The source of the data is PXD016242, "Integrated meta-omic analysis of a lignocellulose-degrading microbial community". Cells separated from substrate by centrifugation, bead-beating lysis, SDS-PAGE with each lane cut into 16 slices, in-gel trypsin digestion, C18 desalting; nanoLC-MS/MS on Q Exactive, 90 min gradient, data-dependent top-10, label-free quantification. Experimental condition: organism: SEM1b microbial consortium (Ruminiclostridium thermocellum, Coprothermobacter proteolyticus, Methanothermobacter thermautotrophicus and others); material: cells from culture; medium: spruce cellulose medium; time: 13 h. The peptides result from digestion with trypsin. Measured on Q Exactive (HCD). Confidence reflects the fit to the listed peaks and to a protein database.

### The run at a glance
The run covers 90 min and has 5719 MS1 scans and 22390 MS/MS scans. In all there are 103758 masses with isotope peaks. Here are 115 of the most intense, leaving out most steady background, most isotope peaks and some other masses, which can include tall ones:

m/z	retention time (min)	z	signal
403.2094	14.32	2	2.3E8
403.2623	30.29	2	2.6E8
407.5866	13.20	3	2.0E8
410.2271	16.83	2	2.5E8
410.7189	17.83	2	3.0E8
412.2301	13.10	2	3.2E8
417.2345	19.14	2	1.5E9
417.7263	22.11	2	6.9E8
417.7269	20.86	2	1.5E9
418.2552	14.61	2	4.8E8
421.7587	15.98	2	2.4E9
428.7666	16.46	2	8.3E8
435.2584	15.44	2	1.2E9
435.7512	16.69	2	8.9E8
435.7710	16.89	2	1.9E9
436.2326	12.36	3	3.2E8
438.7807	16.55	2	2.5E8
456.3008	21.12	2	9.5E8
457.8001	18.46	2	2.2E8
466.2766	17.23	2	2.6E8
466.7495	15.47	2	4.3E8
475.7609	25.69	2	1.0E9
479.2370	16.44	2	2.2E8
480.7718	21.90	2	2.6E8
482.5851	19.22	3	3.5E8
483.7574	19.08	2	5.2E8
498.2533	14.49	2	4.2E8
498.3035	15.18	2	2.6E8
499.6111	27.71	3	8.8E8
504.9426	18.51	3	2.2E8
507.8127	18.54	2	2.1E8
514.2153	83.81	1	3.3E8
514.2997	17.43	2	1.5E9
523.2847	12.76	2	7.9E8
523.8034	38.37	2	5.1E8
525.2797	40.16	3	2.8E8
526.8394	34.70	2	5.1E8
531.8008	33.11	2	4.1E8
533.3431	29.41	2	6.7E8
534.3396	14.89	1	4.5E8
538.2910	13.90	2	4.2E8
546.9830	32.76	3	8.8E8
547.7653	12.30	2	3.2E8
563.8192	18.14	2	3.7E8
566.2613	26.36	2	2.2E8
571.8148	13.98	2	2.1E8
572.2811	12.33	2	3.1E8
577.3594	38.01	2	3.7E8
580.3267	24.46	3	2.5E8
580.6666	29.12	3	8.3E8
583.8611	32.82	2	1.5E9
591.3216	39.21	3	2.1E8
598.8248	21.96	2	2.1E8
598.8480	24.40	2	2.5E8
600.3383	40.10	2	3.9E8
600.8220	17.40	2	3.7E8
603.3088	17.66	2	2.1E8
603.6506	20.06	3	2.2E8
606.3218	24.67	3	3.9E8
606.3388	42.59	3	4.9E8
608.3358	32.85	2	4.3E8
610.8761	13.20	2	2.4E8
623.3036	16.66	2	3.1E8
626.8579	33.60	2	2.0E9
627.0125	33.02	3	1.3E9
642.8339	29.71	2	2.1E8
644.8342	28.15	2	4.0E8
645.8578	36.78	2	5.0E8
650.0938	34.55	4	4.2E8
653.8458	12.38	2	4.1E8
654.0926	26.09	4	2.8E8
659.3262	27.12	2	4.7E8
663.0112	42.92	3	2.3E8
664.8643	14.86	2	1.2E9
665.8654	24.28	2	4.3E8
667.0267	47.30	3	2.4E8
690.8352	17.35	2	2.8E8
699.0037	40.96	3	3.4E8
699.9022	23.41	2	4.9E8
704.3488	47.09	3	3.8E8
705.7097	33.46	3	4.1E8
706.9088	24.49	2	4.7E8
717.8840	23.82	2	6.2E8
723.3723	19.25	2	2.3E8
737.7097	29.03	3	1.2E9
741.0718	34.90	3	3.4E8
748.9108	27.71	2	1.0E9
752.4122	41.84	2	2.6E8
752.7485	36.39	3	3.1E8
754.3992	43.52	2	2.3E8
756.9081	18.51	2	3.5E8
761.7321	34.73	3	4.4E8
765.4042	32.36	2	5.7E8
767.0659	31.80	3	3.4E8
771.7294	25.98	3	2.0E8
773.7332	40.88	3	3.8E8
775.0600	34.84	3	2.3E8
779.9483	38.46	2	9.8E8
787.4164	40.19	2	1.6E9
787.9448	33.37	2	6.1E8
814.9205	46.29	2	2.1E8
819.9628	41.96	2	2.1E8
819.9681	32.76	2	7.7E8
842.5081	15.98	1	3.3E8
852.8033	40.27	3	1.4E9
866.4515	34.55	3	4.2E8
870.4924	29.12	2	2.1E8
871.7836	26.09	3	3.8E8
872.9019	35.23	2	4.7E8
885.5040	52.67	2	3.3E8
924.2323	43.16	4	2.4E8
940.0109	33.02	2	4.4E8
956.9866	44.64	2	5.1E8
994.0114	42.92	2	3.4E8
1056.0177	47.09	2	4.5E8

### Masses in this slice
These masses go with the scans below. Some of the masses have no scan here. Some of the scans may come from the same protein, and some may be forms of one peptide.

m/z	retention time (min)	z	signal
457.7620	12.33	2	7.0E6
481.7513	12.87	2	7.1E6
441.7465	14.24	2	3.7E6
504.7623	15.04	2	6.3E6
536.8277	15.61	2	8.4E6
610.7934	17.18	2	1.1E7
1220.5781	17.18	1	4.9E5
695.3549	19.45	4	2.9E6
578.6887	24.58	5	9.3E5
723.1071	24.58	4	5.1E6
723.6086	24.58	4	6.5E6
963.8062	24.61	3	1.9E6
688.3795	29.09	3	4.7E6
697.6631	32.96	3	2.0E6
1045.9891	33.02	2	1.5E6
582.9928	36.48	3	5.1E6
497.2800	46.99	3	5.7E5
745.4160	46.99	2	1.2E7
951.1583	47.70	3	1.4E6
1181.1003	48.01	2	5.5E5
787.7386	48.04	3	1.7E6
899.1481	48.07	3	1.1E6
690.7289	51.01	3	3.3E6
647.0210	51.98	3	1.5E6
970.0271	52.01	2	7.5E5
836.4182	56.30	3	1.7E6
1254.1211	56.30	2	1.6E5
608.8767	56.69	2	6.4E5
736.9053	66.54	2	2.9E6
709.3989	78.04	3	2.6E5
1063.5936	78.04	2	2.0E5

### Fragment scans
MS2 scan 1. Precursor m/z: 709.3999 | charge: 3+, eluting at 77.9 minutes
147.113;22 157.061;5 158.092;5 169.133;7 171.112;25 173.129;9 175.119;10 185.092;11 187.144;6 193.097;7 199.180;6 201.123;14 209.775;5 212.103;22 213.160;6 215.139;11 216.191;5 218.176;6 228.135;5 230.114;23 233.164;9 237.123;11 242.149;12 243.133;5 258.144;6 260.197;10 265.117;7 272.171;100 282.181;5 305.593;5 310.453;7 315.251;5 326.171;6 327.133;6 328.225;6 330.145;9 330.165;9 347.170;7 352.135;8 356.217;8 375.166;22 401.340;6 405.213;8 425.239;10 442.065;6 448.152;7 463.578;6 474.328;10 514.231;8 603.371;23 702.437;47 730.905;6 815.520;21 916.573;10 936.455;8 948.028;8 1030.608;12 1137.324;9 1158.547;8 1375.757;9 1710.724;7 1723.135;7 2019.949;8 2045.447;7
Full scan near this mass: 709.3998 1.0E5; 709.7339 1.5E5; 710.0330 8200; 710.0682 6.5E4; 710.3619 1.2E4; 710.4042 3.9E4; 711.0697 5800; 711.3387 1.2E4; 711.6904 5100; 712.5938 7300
Peptide candidates: {"GATYYGIAVSINTIVETLLK": "confident, 99%"}
Ions assigned: 147.113 [y1], 187.144 [y3(2+)], 212.103 [b3-H2O], 230.114 [b3], 242.149 [int GIA], 258.144 [int AVS], 260.197 [y2], 328.225 [int TLL], 330.165 [int VET], 375.166 [b4-H2O], 405.213 [int YGIA], 474.328 [y4], 603.371 [y5], 702.437 [y6], 815.520 [y7], 916.573 [y8], 1030.608 [y9]

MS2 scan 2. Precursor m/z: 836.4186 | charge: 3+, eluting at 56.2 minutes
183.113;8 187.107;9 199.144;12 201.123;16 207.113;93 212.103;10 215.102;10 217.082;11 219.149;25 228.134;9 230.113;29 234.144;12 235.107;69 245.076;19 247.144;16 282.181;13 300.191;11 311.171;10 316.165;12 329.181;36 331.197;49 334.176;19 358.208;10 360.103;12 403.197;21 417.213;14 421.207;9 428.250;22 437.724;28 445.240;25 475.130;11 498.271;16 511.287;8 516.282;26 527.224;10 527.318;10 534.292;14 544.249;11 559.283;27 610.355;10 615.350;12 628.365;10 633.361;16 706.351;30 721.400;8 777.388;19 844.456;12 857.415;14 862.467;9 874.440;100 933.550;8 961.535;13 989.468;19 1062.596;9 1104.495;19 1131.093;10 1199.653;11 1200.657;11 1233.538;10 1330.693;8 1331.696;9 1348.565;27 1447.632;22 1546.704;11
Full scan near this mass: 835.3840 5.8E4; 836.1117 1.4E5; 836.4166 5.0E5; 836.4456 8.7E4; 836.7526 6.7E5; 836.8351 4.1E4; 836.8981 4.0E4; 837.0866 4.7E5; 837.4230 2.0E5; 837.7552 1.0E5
Peptide candidates: {"SFVSLVTQVVVDEDDPAFNNPSK": "confident, 99%"}
Ions assigned: 183.113 [int SL-H2O], 187.107 [int VS], 199.144 [int VV], 201.123 [int SL], 207.113 [a2], 212.103 [int NP], 215.102 [int VD], 217.082 [int DE-CO], 219.149 [int FV-CO], 228.134 [int QV], 230.113 [int TQ], 234.144 [y2], 235.107 [b2], 245.076 [int DE], 247.144 [int FV], 282.181 [int VSL-H2O], 300.191 [int VSL], 311.171 [int VTQ-H2O], 316.165 [b3-H2O], 329.181 [int VTQ], 331.197 [y3], 334.176 [b3], 360.103 [int DED], 403.197 [b4-H2O], 421.207 [b4], 428.250 [int VTQV], 437.724 [y8(2+)], 445.240 [y4], 475.130 [int DEDD], 516.282 [b5-H2O], 534.292 [b5], 544.249 [int PAFNN], 559.283 [y5], 615.350 [b6-H2O], 633.361 [b6], 706.351 [y6], 777.388 [y7], 844.456 [b8-H2O], 857.415 [y8-NH3], 862.467 [b8], 874.440 [y8], 961.535 [b9], 989.468 [y9], 1104.495 [y10], 1233.538 [y11], 1348.565 [y12], 1447.632 [y13], 1546.704 [y14]

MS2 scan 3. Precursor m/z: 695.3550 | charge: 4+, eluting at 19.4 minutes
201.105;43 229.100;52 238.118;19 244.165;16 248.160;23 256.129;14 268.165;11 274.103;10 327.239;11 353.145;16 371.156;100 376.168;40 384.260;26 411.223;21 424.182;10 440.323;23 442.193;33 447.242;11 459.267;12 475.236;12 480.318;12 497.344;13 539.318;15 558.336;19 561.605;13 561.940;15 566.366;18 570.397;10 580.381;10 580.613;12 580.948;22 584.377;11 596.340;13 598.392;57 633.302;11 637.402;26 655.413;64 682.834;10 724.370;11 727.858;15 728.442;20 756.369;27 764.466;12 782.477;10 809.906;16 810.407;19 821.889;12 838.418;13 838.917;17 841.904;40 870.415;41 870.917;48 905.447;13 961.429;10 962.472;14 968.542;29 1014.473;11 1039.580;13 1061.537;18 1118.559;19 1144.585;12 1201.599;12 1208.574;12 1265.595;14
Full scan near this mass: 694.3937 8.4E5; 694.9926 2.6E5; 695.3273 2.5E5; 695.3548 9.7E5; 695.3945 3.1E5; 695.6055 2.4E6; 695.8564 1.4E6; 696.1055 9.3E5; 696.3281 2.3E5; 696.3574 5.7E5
Peptide candidates: no peptide assigned

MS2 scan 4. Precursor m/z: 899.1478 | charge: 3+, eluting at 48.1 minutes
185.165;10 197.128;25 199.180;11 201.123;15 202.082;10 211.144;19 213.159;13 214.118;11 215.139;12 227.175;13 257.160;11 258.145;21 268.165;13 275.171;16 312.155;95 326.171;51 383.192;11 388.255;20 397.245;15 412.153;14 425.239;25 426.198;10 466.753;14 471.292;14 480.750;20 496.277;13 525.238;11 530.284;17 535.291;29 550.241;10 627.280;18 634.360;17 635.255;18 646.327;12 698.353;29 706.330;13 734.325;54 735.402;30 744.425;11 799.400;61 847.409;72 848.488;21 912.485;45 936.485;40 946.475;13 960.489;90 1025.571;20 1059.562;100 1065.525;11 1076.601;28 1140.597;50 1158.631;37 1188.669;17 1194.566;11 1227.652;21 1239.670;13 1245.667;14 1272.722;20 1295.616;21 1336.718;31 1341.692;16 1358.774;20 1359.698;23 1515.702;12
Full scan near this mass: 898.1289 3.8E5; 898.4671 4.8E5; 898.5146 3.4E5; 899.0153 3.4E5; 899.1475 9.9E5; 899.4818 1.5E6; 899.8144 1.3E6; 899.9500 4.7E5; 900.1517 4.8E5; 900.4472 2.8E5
Peptide candidates: {"YYNHGVILVVSNPVDIITYM[Oxidation]IQK": "confident, 99%"}
Ions assigned: 185.165 [int VI-CO], 197.128 [int PV], 199.180 [int IL-CO], 202.082 [int SN], 213.159 [int VI], 215.139 [int IT], 227.175 [int IL], 257.160 [y2-H2O], 258.145 [y2-NH3], 275.171 [y2], 312.155 [int PVD], 388.255 [y3], 412.153 [int TYM[Oxidation]], 425.239 [int PVDI], 426.198 [int NPVD], 471.292 [y4-CH4SO], 480.750 [b8(2+)], 525.238 [int ITYM[Oxidation]], 530.284 [b9(2+)], 535.291 [y4], 634.360 [y5-CH4SO], 635.255 [b5], 698.353 [y5], 706.330 [a6], 734.325 [b6], 735.402 [y6-CH4SO], 799.400 [y6], 847.409 [b7], 848.488 [y7-CH4SO], 912.485 [y7], 960.489 [b8], 1025.571 [y8], 1059.562 [b9], 1076.601 [y9-CH4SO], 1140.597 [y9], 1158.631 [b10], 1227.652 [b11-H2O], 1239.670 [y10], 1245.667 [b11], 1272.722 [y11-CH4SO], 1336.718 [y11], 1341.692 [b12-H2O], 1359.698 [b12]
Another precursor seems to contribute: GILGYTEEPLVSMDFK [z=2] - 627.280 [y5], 936.485 [y8], 1065.525 [y9], 1194.566 [y10], 1295.616 [y11], 1515.702 [y13]

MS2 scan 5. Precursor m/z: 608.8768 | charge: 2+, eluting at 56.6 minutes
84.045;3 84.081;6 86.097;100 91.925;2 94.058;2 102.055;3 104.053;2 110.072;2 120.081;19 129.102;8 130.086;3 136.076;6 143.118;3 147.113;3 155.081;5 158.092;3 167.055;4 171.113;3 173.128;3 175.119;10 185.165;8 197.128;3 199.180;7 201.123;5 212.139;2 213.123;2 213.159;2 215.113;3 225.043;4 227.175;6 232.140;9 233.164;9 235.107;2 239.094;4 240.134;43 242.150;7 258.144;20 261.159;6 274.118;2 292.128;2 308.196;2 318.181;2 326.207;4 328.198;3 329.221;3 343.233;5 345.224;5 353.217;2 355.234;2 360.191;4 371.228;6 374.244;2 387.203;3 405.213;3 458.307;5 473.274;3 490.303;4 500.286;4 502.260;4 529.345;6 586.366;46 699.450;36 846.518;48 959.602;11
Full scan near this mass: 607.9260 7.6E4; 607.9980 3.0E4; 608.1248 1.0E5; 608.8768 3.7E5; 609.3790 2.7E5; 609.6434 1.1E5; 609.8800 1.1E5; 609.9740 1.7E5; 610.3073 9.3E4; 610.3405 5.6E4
Peptide candidates: {"GSLLFLGALLGR": "confident, 99%"}
Ions assigned: 86.097 [imm(L/I)], 120.081 [imm(F)], 143.118 [int LG-CO], 158.092 [y1-NH3], 171.113 [int LG], 173.128 [int SL-CO], 175.119 [y1], 199.180 [int LL-CO], 201.123 [int SL], 215.113 [y2-NH3], 227.175 [int LL], 232.140 [y2], 233.164 [int LF-CO], 240.134 [b3-H2O], 242.150 [int LGA], 258.144 [b3], 261.159 [int LF], 318.181 [int FLG], 328.198 [y3-NH3], 343.233 [a4], 345.224 [y3], 353.217 [b4-H2O], 355.234 [int LGAL], 371.228 [b4], 374.244 [int LLF], 458.307 [y4], 500.286 [b5-H2O], 529.345 [y5], 586.366 [y6], 699.450 [y7], 846.518 [y8], 959.602 [y9]

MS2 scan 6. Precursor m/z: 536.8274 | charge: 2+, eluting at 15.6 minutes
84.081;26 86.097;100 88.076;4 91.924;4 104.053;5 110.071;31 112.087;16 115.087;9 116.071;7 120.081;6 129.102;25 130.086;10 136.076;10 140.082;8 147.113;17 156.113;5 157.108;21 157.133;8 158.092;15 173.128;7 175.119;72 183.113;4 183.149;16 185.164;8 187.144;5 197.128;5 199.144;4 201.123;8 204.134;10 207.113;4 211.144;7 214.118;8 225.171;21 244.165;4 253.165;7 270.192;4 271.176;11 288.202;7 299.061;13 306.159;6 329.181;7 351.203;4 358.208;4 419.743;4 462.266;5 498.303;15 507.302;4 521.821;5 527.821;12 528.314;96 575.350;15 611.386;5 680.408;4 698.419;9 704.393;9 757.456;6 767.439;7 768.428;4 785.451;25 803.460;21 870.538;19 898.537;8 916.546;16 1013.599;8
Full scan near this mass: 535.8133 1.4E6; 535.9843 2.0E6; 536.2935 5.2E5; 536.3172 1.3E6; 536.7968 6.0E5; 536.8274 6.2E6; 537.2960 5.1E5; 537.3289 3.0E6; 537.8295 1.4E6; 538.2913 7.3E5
Peptide candidates: {"RIVELSSIR": "confident, 99%"}
Ions assigned: 86.097 [imm(L/I)], 112.087 [imm(R-NH3)], 157.108 [y1-H2O], 158.092 [y1-NH3], 173.128 [int LS-CO], 175.119 [y1], 183.113 [int LS-H2O], 201.123 [int LS], 253.165 [b2-NH3], 270.192 [b2], 271.176 [y2-NH3], 288.202 [y2], 358.208 [y3-NH3], 462.266 [y4], 498.303 [b4], 527.821 [prec-H2O(2+)], 528.314 [prec-NH3(2+)], 575.350 [y5], 611.386 [b5], 680.408 [b6-H2O], 698.419 [b6], 704.393 [y6], 757.456 [a7], 767.439 [b7-H2O], 768.428 [b7-NH3], 785.451 [b7], 803.460 [y7], 870.538 [a8], 898.537 [b8], 916.546 [y8]

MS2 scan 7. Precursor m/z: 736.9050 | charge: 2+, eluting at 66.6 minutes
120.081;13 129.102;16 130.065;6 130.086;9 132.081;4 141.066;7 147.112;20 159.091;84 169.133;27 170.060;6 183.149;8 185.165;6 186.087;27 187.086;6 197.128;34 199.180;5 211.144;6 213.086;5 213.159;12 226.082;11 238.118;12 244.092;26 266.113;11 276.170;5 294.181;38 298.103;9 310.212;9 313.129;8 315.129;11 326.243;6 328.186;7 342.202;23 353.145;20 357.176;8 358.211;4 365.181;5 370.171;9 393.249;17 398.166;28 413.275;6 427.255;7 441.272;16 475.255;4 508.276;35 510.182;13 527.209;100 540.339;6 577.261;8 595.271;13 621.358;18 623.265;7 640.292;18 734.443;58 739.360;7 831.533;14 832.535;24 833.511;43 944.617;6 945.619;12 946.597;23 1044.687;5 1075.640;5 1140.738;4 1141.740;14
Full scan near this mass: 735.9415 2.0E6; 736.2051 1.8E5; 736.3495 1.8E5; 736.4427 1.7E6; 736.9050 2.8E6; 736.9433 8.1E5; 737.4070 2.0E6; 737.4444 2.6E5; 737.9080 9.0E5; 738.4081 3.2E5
Peptide candidates: {"[Gln->pyro-Glu]-QTANELVLIDVFK": "confident, 99%"}
Ions assigned: 120.081 [imm(F)], 129.102 [y1-H2O], 130.086 [y1-NH3], 147.112 [y1], 185.165 [int LV-CO], 186.087 [int AN], 213.086 [b2], 213.159 [int LV], 226.082 [int NE-H2O], 244.092 [int NE], 266.113 [b3-H2O], 276.170 [y2-H2O], 294.181 [y2], 315.129 [int ANE], 326.243 [int LVL], 328.186 [int IDV], 342.202 [int ELV], 357.176 [int NEL], 370.171 [a4], 393.249 [y3], 398.166 [b4], 441.272 [int VLID], 475.255 [int IDVF], 508.276 [y4], 510.182 [b5-NH3], 527.209 [b5], 621.358 [y5], 623.265 [b6-NH3], 640.292 [b6], 734.443 [y6], 739.360 [b7], 833.511 [y7], 946.597 [y8], 1075.640 [y9]

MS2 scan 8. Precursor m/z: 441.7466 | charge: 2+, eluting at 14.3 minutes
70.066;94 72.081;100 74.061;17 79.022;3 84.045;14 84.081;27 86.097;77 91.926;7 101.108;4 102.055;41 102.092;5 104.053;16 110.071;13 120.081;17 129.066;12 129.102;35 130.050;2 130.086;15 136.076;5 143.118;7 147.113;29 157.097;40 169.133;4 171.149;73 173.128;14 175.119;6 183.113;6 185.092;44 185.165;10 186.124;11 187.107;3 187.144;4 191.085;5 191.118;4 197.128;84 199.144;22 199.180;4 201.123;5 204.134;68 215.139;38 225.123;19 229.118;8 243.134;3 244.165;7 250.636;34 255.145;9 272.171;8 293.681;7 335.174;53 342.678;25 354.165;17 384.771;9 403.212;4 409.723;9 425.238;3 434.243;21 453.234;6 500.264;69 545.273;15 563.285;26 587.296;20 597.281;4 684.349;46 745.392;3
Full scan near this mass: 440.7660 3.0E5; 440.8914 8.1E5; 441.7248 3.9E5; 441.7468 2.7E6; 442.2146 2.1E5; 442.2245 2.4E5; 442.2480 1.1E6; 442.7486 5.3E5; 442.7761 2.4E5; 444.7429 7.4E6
Peptide candidates: {"VVPSPMPR": "confident, 99%"}
Ions assigned: 70.066 [imm(P)], 72.081 [imm(V)], 104.053 [imm(M)], 171.149 [a2], 175.119 [y1], 199.144 [b2], 250.636 [y4(2+)], 255.145 [y2-NH3], 272.171 [y2], 342.678 [y6(2+)], 403.212 [y3], 500.264 [y4], 587.296 [y5], 684.349 [y6]

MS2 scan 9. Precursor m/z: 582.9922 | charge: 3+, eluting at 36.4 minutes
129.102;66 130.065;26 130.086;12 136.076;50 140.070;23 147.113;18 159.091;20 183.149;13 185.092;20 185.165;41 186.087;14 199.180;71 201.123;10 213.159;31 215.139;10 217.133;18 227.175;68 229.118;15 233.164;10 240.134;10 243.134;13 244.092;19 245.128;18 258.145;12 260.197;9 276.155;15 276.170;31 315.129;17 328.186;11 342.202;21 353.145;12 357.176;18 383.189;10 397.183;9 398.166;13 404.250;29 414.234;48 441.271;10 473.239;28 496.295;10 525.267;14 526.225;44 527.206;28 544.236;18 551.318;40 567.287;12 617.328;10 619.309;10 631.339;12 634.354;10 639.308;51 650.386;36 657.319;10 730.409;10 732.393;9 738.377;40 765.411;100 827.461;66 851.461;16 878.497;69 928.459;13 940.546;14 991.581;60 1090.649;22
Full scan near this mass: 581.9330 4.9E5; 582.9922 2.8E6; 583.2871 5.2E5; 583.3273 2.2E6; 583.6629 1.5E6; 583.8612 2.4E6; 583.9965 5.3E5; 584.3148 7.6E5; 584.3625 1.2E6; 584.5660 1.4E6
Peptide candidates: {"QTANELVLIDVFKEK": "confident, 99%"}
Ions assigned: 129.102 [y1-H2O], 130.086 [y1-NH3], 147.113 [y1], 185.165 [int LV-CO], 186.087 [int AN], 201.123 [int ID-CO], 213.159 [int LV], 215.139 [int EL-CO], 229.118 [int ID], 243.134 [int EL], 244.092 [int NE], 258.145 [y2-H2O], 276.155 [y2], 276.170 [int FK], 315.129 [int ANE], 328.186 [int IDV], 342.202 [int ELV], 357.176 [int NEL], 397.183 [b4-H2O], 398.166 [b4-NH3], 404.250 [y3], 441.271 [int VLID], 496.295 [y8(2+)], 526.225 [b5-H2O], 527.206 [b5-NH3], 544.236 [b5], 551.318 [y4], 639.308 [b6-H2O], 650.386 [y5], 657.319 [b6], 738.377 [b7-H2O], 765.411 [y6], 851.461 [b8-H2O], 878.497 [y7], 991.581 [y8], 1090.649 [y9]
Another precursor seems to contribute: LLLPVDNVVGK [z=2] - 227.175 [b2], 631.339 [y6], 730.409 [y7], 827.461 [y8], 940.546 [y9]

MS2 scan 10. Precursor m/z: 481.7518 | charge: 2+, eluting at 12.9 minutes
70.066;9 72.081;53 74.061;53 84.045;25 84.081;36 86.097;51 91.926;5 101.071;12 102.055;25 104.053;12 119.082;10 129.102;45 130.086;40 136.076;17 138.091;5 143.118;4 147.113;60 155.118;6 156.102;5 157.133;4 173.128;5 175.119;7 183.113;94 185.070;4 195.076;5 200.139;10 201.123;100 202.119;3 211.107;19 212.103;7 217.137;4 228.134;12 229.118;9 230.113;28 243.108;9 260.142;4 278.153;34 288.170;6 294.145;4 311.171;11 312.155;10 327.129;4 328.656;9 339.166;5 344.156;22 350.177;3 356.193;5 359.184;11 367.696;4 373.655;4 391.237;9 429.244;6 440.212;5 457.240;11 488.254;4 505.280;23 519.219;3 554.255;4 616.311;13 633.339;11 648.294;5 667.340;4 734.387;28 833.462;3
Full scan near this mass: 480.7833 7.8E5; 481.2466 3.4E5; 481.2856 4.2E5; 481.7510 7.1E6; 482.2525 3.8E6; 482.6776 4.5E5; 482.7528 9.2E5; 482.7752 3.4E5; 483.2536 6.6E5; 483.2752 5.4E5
Peptide candidates: {"EVTQNIMK": "confident, 99%"}
Ions assigned: 72.081 [imm(V)], 74.061 [imm(T)], 84.045 [imm(E-H2O)], 84.081 [imm(K-NH3)], 86.097 [imm(L/I)], 101.071 [imm(Q)], 102.055 [a1], 104.053 [imm(M)], 129.102 [y1-H2O], 130.086 [y1-NH3], 147.113 [y1], 200.139 [int NI-CO], 201.123 [a2], 202.119 [int TQ-CO], 211.107 [b2-H2O], 212.103 [int TQ-H2O], 228.134 [int NI], 229.118 [b2], 230.113 [int TQ], 243.108 [int QN], 260.142 [y2-H2O], 278.153 [y2], 312.155 [b3-H2O], 344.156 [int TQN], 356.193 [int QNI], 359.184 [y6-NH3(2+)], 367.696 [y6(2+)], 391.237 [y3], 440.212 [b4-H2O], 457.240 [int TQNI], 488.254 [y4-NH3], 505.280 [y4], 554.255 [b5-H2O], 616.311 [y5-NH3], 633.339 [y5], 667.340 [b6-H2O], 734.387 [y6]

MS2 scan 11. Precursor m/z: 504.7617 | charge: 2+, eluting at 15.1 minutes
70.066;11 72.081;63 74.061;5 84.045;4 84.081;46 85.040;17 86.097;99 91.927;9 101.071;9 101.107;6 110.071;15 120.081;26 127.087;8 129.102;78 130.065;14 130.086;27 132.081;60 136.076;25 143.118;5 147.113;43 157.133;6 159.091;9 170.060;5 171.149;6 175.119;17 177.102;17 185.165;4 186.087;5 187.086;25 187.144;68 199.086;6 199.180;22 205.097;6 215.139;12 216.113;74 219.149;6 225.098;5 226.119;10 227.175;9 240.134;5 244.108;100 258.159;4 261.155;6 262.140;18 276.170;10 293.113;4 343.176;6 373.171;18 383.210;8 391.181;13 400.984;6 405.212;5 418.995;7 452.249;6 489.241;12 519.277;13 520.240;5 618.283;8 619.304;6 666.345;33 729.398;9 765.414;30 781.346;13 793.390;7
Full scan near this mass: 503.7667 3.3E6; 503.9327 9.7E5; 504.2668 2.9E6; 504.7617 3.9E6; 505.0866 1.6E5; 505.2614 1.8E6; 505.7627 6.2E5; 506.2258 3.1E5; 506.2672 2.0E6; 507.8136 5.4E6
Peptide candidates: {"GWVFKEDK": "confident, 99%"}
Ions assigned: 72.081 [imm(V)], 84.045 [imm(E-H2O)], 84.081 [imm(K-NH3)], 101.107 [imm(K)], 120.081 [imm(F)], 129.102 [y1-H2O], 130.086 [y1-NH3], 147.113 [y1], 159.091 [imm(W)], 216.113 [a2], 244.108 [b2], 262.140 [y2], 343.176 [b3], 373.171 [y3-H2O], 383.210 [y6(2+)], 391.181 [y3], 405.212 [int FKE], 519.277 [y4], 520.240 [int FKED], 666.345 [y5], 765.414 [y6]

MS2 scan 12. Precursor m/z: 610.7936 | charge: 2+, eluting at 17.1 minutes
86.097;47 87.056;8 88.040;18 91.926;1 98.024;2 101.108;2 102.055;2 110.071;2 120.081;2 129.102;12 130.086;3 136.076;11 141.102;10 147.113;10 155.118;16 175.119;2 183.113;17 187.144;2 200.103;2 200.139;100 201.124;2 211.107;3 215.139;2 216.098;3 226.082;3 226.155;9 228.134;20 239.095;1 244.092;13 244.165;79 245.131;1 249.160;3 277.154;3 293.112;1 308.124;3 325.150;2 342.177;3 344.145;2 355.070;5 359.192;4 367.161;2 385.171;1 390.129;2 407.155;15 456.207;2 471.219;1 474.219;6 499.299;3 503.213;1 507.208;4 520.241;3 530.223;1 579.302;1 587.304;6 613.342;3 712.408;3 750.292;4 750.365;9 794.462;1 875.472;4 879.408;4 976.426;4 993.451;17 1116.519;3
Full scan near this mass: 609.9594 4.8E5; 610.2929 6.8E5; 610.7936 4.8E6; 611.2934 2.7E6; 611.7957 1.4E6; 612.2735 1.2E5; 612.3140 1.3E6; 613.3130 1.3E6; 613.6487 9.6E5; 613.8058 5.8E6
Peptide candidates: {"NINEYIDDPK": "confident, 99%"}
Ions assigned: 86.097 [imm(L/I)], 87.056 [a1], 88.040 [imm(D)], 101.108 [imm(K)], 102.055 [imm(E)], 129.102 [y1-H2O], 130.086 [y1-NH3], 136.076 [imm(Y)], 147.113 [y1], 200.139 [a2], 211.107 [b2-NH3], 216.098 [int NE-CO], 226.082 [int NE-H2O], 226.155 [y2-H2O], 228.134 [b2], 244.092 [int NE], 244.165 [y2], 249.160 [int YI-CO], 277.154 [int YI], 293.112 [int EY], 325.150 [b3-NH3], 342.177 [b3], 344.145 [int IDD], 359.192 [y3], 407.155 [int NEY], 456.207 [y4-H2O], 471.219 [b4], 474.219 [y4], 507.208 [int YIDD], 520.241 [int INEY], 587.304 [y5], 750.365 [y6], 879.408 [y7], 976.426 [y8-NH3], 993.451 [y8]

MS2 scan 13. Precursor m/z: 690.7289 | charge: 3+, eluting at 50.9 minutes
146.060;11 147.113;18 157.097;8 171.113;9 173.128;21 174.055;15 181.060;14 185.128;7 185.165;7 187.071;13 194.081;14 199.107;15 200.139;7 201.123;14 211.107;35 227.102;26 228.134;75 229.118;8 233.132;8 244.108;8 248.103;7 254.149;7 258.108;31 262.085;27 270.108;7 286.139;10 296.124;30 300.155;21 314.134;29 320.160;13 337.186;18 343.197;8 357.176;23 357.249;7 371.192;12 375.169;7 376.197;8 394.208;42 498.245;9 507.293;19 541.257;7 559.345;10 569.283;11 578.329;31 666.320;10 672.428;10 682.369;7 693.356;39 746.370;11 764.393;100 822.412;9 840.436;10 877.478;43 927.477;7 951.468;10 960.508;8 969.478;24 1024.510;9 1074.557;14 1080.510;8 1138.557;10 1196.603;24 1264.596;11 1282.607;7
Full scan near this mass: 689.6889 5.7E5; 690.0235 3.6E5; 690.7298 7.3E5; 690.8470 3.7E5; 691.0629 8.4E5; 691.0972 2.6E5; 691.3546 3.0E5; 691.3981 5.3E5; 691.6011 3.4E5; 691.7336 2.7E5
Peptide candidates: {"GVEAVIDKDLASSLLAVELK": "probable, 90%"}
Ions assigned: 147.113 [y1], 157.097 [b2], 286.139 [b3], 357.176 [b4], 507.293 [y10-NH3(2+)], 559.345 [y5], 672.428 [y6], 927.477 [b9]

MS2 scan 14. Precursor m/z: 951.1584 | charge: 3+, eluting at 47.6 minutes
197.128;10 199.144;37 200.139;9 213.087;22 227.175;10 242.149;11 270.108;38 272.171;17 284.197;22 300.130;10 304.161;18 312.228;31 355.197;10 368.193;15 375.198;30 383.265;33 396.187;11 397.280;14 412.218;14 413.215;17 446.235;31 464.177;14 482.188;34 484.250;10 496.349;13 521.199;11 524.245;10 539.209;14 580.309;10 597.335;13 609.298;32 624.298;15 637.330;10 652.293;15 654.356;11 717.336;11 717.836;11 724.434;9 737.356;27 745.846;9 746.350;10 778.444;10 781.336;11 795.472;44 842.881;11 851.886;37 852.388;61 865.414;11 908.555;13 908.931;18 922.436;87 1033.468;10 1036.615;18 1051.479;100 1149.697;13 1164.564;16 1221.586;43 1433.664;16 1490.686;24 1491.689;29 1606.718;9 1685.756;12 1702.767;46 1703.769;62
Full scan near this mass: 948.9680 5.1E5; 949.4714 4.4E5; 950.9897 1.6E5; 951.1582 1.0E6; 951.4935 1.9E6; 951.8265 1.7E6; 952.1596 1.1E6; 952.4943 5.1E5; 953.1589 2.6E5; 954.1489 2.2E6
Peptide candidates: {"VVLALGGNALQLPDGPDGIEGQQYAAER": "confident, 99%"}
Ions assigned: 199.144 [b2], 213.087 [int PD], 242.149 [int LQ], 270.108 [int PDG], 284.197 [int VLA], 300.130 [int GGNA], 304.161 [y2], 312.228 [b3], 375.198 [y3], 383.265 [b4], 397.280 [int VLAL], 446.235 [y4], 482.188 [int PDGPD], 496.349 [b5], 539.209 [int PDGPDG], 609.298 [y5], 717.336 [y13(2+)], 717.836 [y13(2+) isotope], 724.434 [b8], 737.356 [y6], 745.846 [y14(2+)], 746.350 [y14(2+) isotope], 778.444 [b9-NH3], 795.472 [b9], 842.881 [y16-H2O(2+)], 851.886 [y16(2+)], 852.388 [y16(2+) isotope], 865.414 [y7], 908.555 [b10], 922.436 [y8], 1033.468 [y9-H2O], 1036.615 [b11], 1051.479 [y9], 1149.697 [b12], 1164.564 [y10], 1221.586 [y11], 1433.664 [y13], 1490.686 [y14], 1491.689 [y14 isotope], 1702.767 [y16], 1703.769 [y16 isotope]

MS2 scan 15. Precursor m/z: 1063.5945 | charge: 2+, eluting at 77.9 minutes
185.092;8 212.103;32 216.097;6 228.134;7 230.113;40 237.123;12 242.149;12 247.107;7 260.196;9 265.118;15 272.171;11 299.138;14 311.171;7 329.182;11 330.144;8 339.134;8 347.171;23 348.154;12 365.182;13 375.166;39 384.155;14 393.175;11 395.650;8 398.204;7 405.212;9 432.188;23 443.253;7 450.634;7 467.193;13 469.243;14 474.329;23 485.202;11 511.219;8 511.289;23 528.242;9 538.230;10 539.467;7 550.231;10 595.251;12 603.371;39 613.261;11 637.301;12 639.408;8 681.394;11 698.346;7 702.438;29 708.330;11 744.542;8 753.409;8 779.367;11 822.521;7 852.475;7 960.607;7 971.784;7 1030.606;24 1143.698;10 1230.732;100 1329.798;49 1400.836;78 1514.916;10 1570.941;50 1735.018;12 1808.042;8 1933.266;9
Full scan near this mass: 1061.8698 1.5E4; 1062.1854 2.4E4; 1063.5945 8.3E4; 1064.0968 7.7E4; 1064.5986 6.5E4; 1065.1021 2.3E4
The same neutral mass as scan 1, at another charge and at about the same time. Shared peaks include scan 1's b3, y2, y4, y5, y6 and y9.
Peptide candidates: {"GATYYGIAVSINTIVETLLK": "confident, 99%"}
Ions assigned: 212.103 [b3-H2O], 216.097 [int NT], 228.134 [int IN], 230.113 [b3], 237.123 [int TY-CO], 242.149 [int GIA], 247.107 [int TY-H2O], 260.196 [y2], 265.118 [int TY], 311.171 [int INT-H2O], 329.182 [int INT], 365.182 [a4], 375.166 [b4-H2O], 384.155 [int YYG], 393.175 [b4], 405.212 [int YGIA], 443.253 [int TIVE], 474.329 [y4], 485.202 [int TYYG], 538.230 [b5-H2O], 595.251 [b6-H2O], 603.371 [y5], 613.261 [b6], 702.438 [y6], 708.330 [b7-H2O], 779.367 [b8-H2O], 1030.606 [y9], 1143.698 [y10], 1230.732 [y11], 1329.798 [y12], 1400.836 [y13], 1570.941 [y15]

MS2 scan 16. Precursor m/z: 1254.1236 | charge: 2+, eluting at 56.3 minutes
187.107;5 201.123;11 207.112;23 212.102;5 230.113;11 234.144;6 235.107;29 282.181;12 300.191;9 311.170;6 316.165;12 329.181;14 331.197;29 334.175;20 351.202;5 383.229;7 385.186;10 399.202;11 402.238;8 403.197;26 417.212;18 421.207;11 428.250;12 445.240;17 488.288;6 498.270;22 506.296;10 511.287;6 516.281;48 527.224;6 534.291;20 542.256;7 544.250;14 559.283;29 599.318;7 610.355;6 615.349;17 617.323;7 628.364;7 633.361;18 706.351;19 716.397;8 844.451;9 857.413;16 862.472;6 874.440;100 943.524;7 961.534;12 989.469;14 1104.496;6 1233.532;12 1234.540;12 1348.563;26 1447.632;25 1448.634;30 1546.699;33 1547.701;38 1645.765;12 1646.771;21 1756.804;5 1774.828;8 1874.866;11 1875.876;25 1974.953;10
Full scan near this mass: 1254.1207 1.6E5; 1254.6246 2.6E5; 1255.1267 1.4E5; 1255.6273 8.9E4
Same neutral mass as scan 2, at another charge and at about the same time. Recurring here: scan 2's y6, y8, y9, y10, y11, y12, y13 and y14.
Peptide candidates: {"SFVSLVTQVVVDEDDPAFNNPSK": "confident, 99%"}
Ions assigned: 187.107 [int VS], 201.123 [int SL], 207.112 [a2], 212.102 [int NP], 230.113 [int TQ], 234.144 [y2], 235.107 [b2], 282.181 [int VSL-H2O], 300.191 [int VSL], 311.170 [int VTQ-H2O], 316.165 [b3-H2O], 329.181 [int VTQ], 331.197 [y3], 334.175 [b3], 403.197 [b4-H2O], 421.207 [b4], 428.250 [int VTQV], 445.240 [y4], 506.296 [a5], 516.281 [b5-H2O], 534.291 [b5], 542.256 [y5-NH3], 544.250 [int PAFNN], 559.283 [y5], 615.349 [b6-H2O], 633.361 [b6], 706.351 [y6], 716.397 [b7-H2O], 844.451 [b8-H2O], 857.413 [y8-NH3], 862.472 [b8], 874.440 [y8], 943.524 [b9-H2O], 961.534 [b9], 989.469 [y9], 1104.496 [y10], 1233.532 [y11], 1234.540 [y11 isotope], 1348.563 [y12], 1447.632 [y13], 1448.634 [y13 isotope], 1546.699 [y14], 1547.701 [y14 isotope], 1645.765 [y15], 1646.771 [y15 isotope], 1756.804 [y16-NH3], 1874.866 [y17]

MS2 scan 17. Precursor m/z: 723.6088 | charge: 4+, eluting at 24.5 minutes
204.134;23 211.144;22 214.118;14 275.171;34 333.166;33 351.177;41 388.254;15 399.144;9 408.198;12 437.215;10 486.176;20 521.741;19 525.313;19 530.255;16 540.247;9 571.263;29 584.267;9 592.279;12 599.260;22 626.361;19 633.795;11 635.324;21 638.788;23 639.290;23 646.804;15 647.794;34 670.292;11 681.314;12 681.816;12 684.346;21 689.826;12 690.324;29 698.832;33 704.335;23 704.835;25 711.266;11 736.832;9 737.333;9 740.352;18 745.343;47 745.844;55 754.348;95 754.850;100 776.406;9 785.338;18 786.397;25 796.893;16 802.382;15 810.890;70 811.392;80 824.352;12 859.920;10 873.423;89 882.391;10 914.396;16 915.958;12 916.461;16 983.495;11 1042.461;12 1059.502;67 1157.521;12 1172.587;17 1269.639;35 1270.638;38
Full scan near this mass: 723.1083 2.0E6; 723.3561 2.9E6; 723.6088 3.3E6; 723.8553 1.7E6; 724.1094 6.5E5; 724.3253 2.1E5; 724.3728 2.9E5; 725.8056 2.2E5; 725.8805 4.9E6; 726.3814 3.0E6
Peptide candidates: {"NVHGYIIGEHGDSQLPLWSC[Carbamidomethyl]THIAGK picked at isotope +2": "confident, 99%"}
Ions assigned: 204.134 [y2], 211.144 [int LP], 214.118 [b2], 275.171 [y3], 333.166 [b3-H2O], 351.177 [b3], 388.254 [y4], 399.144 [int C[Carbamidomethyl]TH], 408.198 [b4], 437.215 [y8(2+)], 486.176 [int SC[Carbamidomethyl]TH], 521.741 [y9-NH3(2+)], 525.313 [y5], 530.255 [y9(2+)], 571.263 [b5], 626.361 [y6], 635.324 [y11(2+)], 646.804 [b12(2+)], 681.314 [b13-H2O(2+)], 681.816 [b13-H2O(2+) isotope], 684.346 [b6], 690.324 [b13(2+)], 745.343 [b14-H2O(2+)], 745.844 [b14-H2O(2+) isotope], 754.348 [b14(2+)], 754.850 [b14(2+) isotope], 786.397 [y7], 802.382 [b15-NH3(2+)], 810.890 [b15(2+)], 811.392 [b15(2+) isotope], 873.423 [y8], 915.958 [b17(2+)], 916.461 [b17(2+) isotope], 983.495 [b9], 1059.502 [y9], 1172.587 [y10], 1269.639 [y11], 1270.638 [y11 isotope]

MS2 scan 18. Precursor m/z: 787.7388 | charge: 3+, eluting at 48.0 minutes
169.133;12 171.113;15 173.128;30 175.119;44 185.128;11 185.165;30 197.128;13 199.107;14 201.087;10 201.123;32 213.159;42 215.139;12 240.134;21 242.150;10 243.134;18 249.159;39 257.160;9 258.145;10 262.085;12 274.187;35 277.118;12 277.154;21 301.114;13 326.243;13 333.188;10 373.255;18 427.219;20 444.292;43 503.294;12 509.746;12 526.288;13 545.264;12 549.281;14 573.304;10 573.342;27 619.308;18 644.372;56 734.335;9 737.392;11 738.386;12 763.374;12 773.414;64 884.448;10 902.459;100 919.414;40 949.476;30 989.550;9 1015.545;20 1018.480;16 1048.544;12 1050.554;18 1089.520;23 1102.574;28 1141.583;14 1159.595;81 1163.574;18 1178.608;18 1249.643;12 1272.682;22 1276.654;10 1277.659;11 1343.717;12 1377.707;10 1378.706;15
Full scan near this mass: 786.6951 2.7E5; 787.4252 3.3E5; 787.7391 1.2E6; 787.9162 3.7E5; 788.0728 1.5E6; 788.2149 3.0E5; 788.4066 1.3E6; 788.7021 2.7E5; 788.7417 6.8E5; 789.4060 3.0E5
Peptide candidates: {"YLENVDGQVAIGSLEEAEAVVR": "confident, 99%"}
Ions assigned: 171.113 [int VA], 173.128 [int SL-CO], 175.119 [y1], 185.128 [int AI], 201.087 [int EA], 201.123 [int SL], 215.139 [int LE-CO], 240.134 [int IGS-H2O], 242.150 [int AIG], 243.134 [int LE], 249.159 [a2], 257.160 [y2-NH3], 258.145 [int IGS], 274.187 [y2], 277.154 [b2], 301.114 [int DGQ], 373.255 [y3], 444.292 [y4], 619.308 [b5], 644.372 [y6], 734.335 [b6], 773.414 [y7], 884.448 [y8-H2O], 902.459 [y8], 919.414 [b8], 1015.545 [y9], 1018.480 [b9], 1089.520 [b10], 1102.574 [y10], 1141.583 [y11-H2O], 1159.595 [y11], 1272.682 [y12], 1343.717 [y13]

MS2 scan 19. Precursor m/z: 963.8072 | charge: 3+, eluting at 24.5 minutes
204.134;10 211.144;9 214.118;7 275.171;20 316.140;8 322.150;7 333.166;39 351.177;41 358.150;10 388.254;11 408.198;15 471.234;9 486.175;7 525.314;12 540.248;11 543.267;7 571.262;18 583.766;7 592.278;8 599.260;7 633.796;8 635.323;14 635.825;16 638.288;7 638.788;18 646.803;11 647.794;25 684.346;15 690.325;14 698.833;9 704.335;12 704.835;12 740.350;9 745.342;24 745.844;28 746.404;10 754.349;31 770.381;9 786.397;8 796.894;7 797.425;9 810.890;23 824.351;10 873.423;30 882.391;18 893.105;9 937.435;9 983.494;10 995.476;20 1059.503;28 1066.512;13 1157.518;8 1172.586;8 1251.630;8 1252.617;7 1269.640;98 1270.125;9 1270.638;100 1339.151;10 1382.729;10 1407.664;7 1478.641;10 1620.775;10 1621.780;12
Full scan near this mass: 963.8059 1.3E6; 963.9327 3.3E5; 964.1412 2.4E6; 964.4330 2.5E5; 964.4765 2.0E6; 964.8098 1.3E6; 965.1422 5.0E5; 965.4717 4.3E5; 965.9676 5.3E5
Peptide candidates: {"NVHGYIIGEHGDSQLPLWSC[Carbamidomethyl]THIAGK": "confident, 99%"}
Ions assigned: 204.134 [y2], 211.144 [int LP], 214.118 [b2], 275.171 [y3], 333.166 [b3-H2O], 351.177 [b3], 358.150 [int HGY], 388.254 [y4], 408.198 [b4], 471.234 [int HGYI], 486.175 [int SC[Carbamidomethyl]TH], 525.314 [y5], 543.267 [a5], 571.262 [b5], 635.323 [y11(2+)], 635.825 [y11(2+) isotope], 638.288 [b12-NH3(2+)], 646.803 [b12(2+)], 684.346 [b6], 690.325 [b13(2+)], 745.342 [b14-H2O(2+)], 745.844 [b14-H2O(2+) isotope], 754.349 [b14(2+)], 786.397 [y7], 797.425 [b7], 810.890 [b15(2+)], 873.423 [y8], 983.494 [b9], 1059.503 [y9], 1172.586 [y10], 1251.630 [y11-H2O], 1252.617 [y11-NH3], 1269.640 [y11], 1270.125 [y23(2+)], 1270.638 [y11 isotope], 1382.729 [y12], 1620.775 [b15], 1621.780 [b15 isotope]

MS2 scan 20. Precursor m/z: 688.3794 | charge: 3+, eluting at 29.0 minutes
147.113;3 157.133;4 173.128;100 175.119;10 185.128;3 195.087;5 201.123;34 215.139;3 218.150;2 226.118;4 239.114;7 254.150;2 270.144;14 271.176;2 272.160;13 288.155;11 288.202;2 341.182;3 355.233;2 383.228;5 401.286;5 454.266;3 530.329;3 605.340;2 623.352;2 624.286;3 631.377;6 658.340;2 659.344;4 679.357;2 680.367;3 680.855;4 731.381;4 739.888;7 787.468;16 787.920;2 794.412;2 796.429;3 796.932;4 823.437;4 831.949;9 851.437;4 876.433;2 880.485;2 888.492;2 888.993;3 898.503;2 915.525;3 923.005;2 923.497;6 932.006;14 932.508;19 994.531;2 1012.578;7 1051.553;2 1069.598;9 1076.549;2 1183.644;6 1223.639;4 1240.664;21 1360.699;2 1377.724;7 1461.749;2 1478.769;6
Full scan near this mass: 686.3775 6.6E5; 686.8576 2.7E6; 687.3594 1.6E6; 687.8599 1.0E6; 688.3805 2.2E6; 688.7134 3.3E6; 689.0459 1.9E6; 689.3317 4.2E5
Peptide candidates: {"SISLAITHGNGPQVGTELLR": "confident, 99%"}
Ions assigned: 157.133 [int LA-CO], 173.128 [a2], 175.119 [y1], 185.128 [int LA], 195.087 [int HG], 201.123 [b2], 215.139 [int IT], 226.118 [int PQ], 239.114 [int TH], 254.150 [int SLA-H2O], 270.144 [b3-H2O], 271.176 [y2-NH3], 272.160 [int SLA], 288.155 [b3], 288.202 [y2], 383.228 [b4-H2O], 401.286 [y3], 454.266 [b5-H2O], 530.329 [y4], 631.377 [y5], 680.855 [y13-NH3(2+)], 731.381 [y14-NH3(2+)], 739.888 [y14(2+)], 787.468 [y7], 787.920 [y15-NH3(2+)], 796.429 [y15(2+)], 796.932 [y15(2+) isotope], 823.437 [y16-NH3(2+)], 831.949 [y16(2+)], 880.485 [b9], 888.492 [y17(2+)], 888.993 [y17(2+) isotope], 898.503 [y8-NH3], 915.525 [y8], 923.005 [y18-H2O(2+)], 923.497 [y18-NH3(2+)], 932.006 [y18(2+)], 932.508 [y18(2+) isotope], 994.531 [b10], 1012.578 [y9], 1051.553 [b11], 1069.598 [y10], 1183.644 [y11], 1223.639 [y12-NH3], 1240.664 [y12], 1360.699 [y13-NH3], 1377.724 [y13], 1461.749 [y14-NH3], 1478.769 [y14]

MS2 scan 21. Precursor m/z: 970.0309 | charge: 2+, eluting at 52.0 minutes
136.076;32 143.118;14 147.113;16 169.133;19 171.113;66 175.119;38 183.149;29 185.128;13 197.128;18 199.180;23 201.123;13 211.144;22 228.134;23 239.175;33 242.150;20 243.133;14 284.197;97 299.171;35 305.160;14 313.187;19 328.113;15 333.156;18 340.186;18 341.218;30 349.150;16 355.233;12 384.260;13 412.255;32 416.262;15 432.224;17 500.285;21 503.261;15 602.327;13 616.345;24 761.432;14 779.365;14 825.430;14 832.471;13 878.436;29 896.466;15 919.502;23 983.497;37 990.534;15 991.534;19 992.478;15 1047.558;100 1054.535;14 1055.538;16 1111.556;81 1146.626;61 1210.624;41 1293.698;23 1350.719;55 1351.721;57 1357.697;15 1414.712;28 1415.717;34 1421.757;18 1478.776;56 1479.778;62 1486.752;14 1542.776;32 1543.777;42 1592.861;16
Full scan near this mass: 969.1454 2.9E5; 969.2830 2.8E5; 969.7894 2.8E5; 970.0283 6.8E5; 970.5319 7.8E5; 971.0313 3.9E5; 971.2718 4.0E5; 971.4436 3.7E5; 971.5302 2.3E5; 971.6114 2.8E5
Peptide candidates: {"VAIIGAGFVGASAAFTM[Oxidation]ALR": "confident, 99%"}
Ions assigned: 143.118 [a2], 171.113 [b2], 175.119 [y1], 228.134 [int VGA], 242.150 [int IGA], 284.197 [b3], 299.171 [int IGAG], 333.156 [int GAGF], 355.233 [int AIIG], 761.432 [y7-CH4SO], 825.430 [y7], 832.471 [y8-CH4SO], 896.466 [y8], 919.502 [y9-CH4SO], 983.497 [y9], 990.534 [y10-CH4SO], 991.534 [y10-CH4SO isotope], 1047.558 [y11-CH4SO], 1054.535 [y10], 1055.538 [y10 isotope], 1111.556 [y11], 1146.626 [y12-CH4SO], 1210.624 [y12], 1293.698 [y13-CH4SO], 1350.719 [y14-CH4SO], 1351.721 [y14-CH4SO isotope], 1357.697 [y13], 1414.712 [y14], 1415.717 [y14 isotope], 1421.757 [y15-CH4SO], 1478.776 [y16-CH4SO], 1479.778 [y16-CH4SO isotope], 1542.776 [y16], 1543.777 [y16 isotope]

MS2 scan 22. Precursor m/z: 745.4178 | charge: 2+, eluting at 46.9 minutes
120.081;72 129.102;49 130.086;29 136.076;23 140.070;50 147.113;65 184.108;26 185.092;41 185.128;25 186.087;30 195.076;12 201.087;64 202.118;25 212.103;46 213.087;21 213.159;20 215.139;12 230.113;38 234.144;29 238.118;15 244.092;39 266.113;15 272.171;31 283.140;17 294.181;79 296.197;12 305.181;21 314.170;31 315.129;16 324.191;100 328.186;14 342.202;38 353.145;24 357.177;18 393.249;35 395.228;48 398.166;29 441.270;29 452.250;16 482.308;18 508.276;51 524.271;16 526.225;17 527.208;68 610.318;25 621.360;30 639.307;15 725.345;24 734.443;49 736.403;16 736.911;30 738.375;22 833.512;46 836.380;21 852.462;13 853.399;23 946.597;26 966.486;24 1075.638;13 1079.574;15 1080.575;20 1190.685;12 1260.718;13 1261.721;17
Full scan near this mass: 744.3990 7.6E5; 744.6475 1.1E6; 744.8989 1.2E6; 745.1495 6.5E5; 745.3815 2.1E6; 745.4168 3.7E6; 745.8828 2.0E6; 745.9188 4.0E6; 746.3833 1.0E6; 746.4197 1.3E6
Compared with scan 7, this peptide measures about 17.03 Da heavier. Shared peaks include scan 7's y2, y3, y4, y5, y6, y7, y8 and y9. Shifted by that mass: that scan's b2 to 230.113.
Peptide candidates: {"QTANELVLIDVFK": "confident, 99%"}
Ions assigned: 120.081 [imm(F)], 129.102 [y1-H2O], 130.086 [y1-NH3], 147.113 [y1], 186.087 [int AN], 202.118 [a2], 212.103 [b2-H2O], 213.087 [b2-NH3], 213.159 [int LV], 230.113 [b2], 244.092 [int NE], 283.140 [b3-H2O], 294.181 [y2], 315.129 [int ANE], 324.191 [int ELV-H2O], 328.186 [int IDV], 342.202 [int ELV], 357.177 [int NEL], 393.249 [y3], 398.166 [b4-NH3], 441.270 [int VLID], 508.276 [y4], 526.225 [b5-H2O], 527.208 [b5-NH3], 621.360 [y5], 639.307 [b6-H2O], 734.443 [y6], 736.403 [prec-H2O(2+)], 738.375 [b7-H2O], 833.512 [y7], 946.597 [y8], 1075.638 [y9], 1079.574 [b10-H2O], 1080.575 [b10-H2O isotope], 1260.718 [y11], 1261.721 [y11 isotope]

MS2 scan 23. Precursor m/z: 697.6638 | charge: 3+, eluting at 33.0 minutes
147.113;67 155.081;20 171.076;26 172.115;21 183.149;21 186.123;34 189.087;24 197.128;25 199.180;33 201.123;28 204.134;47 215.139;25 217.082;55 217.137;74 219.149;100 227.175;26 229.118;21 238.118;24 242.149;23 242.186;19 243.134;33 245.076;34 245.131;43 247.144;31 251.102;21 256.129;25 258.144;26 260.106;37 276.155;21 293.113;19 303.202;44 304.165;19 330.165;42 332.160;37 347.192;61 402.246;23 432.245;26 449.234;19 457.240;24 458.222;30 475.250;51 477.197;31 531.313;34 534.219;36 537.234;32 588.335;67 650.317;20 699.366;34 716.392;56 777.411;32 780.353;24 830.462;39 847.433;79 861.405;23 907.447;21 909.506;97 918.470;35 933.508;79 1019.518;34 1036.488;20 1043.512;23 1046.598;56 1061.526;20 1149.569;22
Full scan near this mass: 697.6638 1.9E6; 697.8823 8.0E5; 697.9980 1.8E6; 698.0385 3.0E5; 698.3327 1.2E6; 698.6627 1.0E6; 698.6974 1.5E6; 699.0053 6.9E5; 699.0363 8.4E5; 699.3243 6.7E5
Peptide candidates: {"FVGPTYDYETAMQIQAEK": "confident, 99%"}
Ions assigned: 147.113 [y1], 219.149 [a2], 238.118 [int GPT-H2O], 247.144 [b2], 256.129 [int GPT], 258.144 [y2-H2O], 276.155 [y2], 304.165 [b3], 330.165 [y3-NH3], 347.192 [y3], 457.240 [y4-H2O], 458.222 [y4-NH3], 475.250 [y4], 477.197 [int PTYD], 588.335 [y5], 699.366 [y6-NH3], 716.392 [y6], 780.353 [b7], 847.433 [y7], 918.470 [y8], 1019.518 [y9]
Another precursor seems to contribute: AEFRDELLSVGVSQISAGSK [z=3] - 449.234 [y5], 777.411 [y8], 861.405 [b7], 1061.526 [b9]

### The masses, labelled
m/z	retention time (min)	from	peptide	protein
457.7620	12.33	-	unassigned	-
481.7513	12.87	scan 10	EVTQNIMK	ldh
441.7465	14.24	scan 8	VVPSPMPR	arcC
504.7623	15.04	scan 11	GWVFKEDK	arcC
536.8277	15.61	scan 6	RIVELSSIR	arcC
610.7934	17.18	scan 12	NINEYIDDPK	ldh
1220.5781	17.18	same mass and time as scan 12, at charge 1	NINEYIDDPK	ldh
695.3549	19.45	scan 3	unassigned	-
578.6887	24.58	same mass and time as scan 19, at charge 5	NVHGYIIGEHGDSQLPLWSC[Carbamidomethyl]THIAGK	ldh
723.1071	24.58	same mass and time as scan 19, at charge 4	NVHGYIIGEHGDSQLPLWSC[Carbamidomethyl]THIAGK	ldh
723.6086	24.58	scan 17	NVHGYIIGEHGDSQLPLWSC[Carbamidomethyl]THIAGK picked at isotope +2	ldh
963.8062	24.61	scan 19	NVHGYIIGEHGDSQLPLWSC[Carbamidomethyl]THIAGK	ldh
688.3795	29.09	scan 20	SISLAITHGNGPQVGTELLR	arcC
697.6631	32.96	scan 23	FVGPTYDYETAMQIQAEK	arcC
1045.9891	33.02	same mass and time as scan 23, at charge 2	FVGPTYDYETAMQIQAEK	arcC
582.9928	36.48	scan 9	QTANELVLIDVFKEK	ldh
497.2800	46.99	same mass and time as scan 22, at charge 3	QTANELVLIDVFK	ldh
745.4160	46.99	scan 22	QTANELVLIDVFK	ldh
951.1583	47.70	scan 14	VVLALGGNALQLPDGPDGIEGQQYAAER	arcC
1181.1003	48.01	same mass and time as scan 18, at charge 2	YLENVDGQVAIGSLEEAEAVVR	arcC
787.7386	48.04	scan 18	YLENVDGQVAIGSLEEAEAVVR	arcC
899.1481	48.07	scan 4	YYNHGVILVVSNPVDIITYM[Oxidation]IQK	ldh
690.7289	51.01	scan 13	GVEAVIDKDLASSLLAVELK	arcC
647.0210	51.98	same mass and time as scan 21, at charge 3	VAIIGAGFVGASAAFTM[Oxidation]ALR	ldh
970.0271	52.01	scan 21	VAIIGAGFVGASAAFTM[Oxidation]ALR	ldh
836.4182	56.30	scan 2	SFVSLVTQVVVDEDDPAFNNPSK	arcC
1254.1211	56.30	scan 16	SFVSLVTQVVVDEDDPAFNNPSK	arcC
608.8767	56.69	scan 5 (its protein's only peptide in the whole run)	GSLLFLGALLGR	murA (rests on one peptide)
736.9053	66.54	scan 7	[Gln->pyro-Glu]-QTANELVLIDVFK	ldh
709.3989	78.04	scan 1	GATYYGIAVSINTIVETLLK	ldh
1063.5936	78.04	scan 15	GATYYGIAVSINTIVETLLK	ldh

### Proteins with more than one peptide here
- Scans 1, 4, 7, 9, 10, 12, 15, 17, 19, 21 and 22: 8 peptides of L-lactate dehydrogenase (ldh, A3DCA4, Acetivibrio thermocellus). These scans cover residues 10-44, 105-135, 170-205 and 232-251 of its 318 residues.
- Scans 2, 6, 8, 11, 13, 14, 16, 18, 20 and 23: 9 peptides of Carbamate kinase (arcC, B5Y9F1, Coprothermobacter proteolyticus). These scans cover residues 3-30, 43-62, 106-154, 161-177, 205-224 and 281-302 of its 311 residues.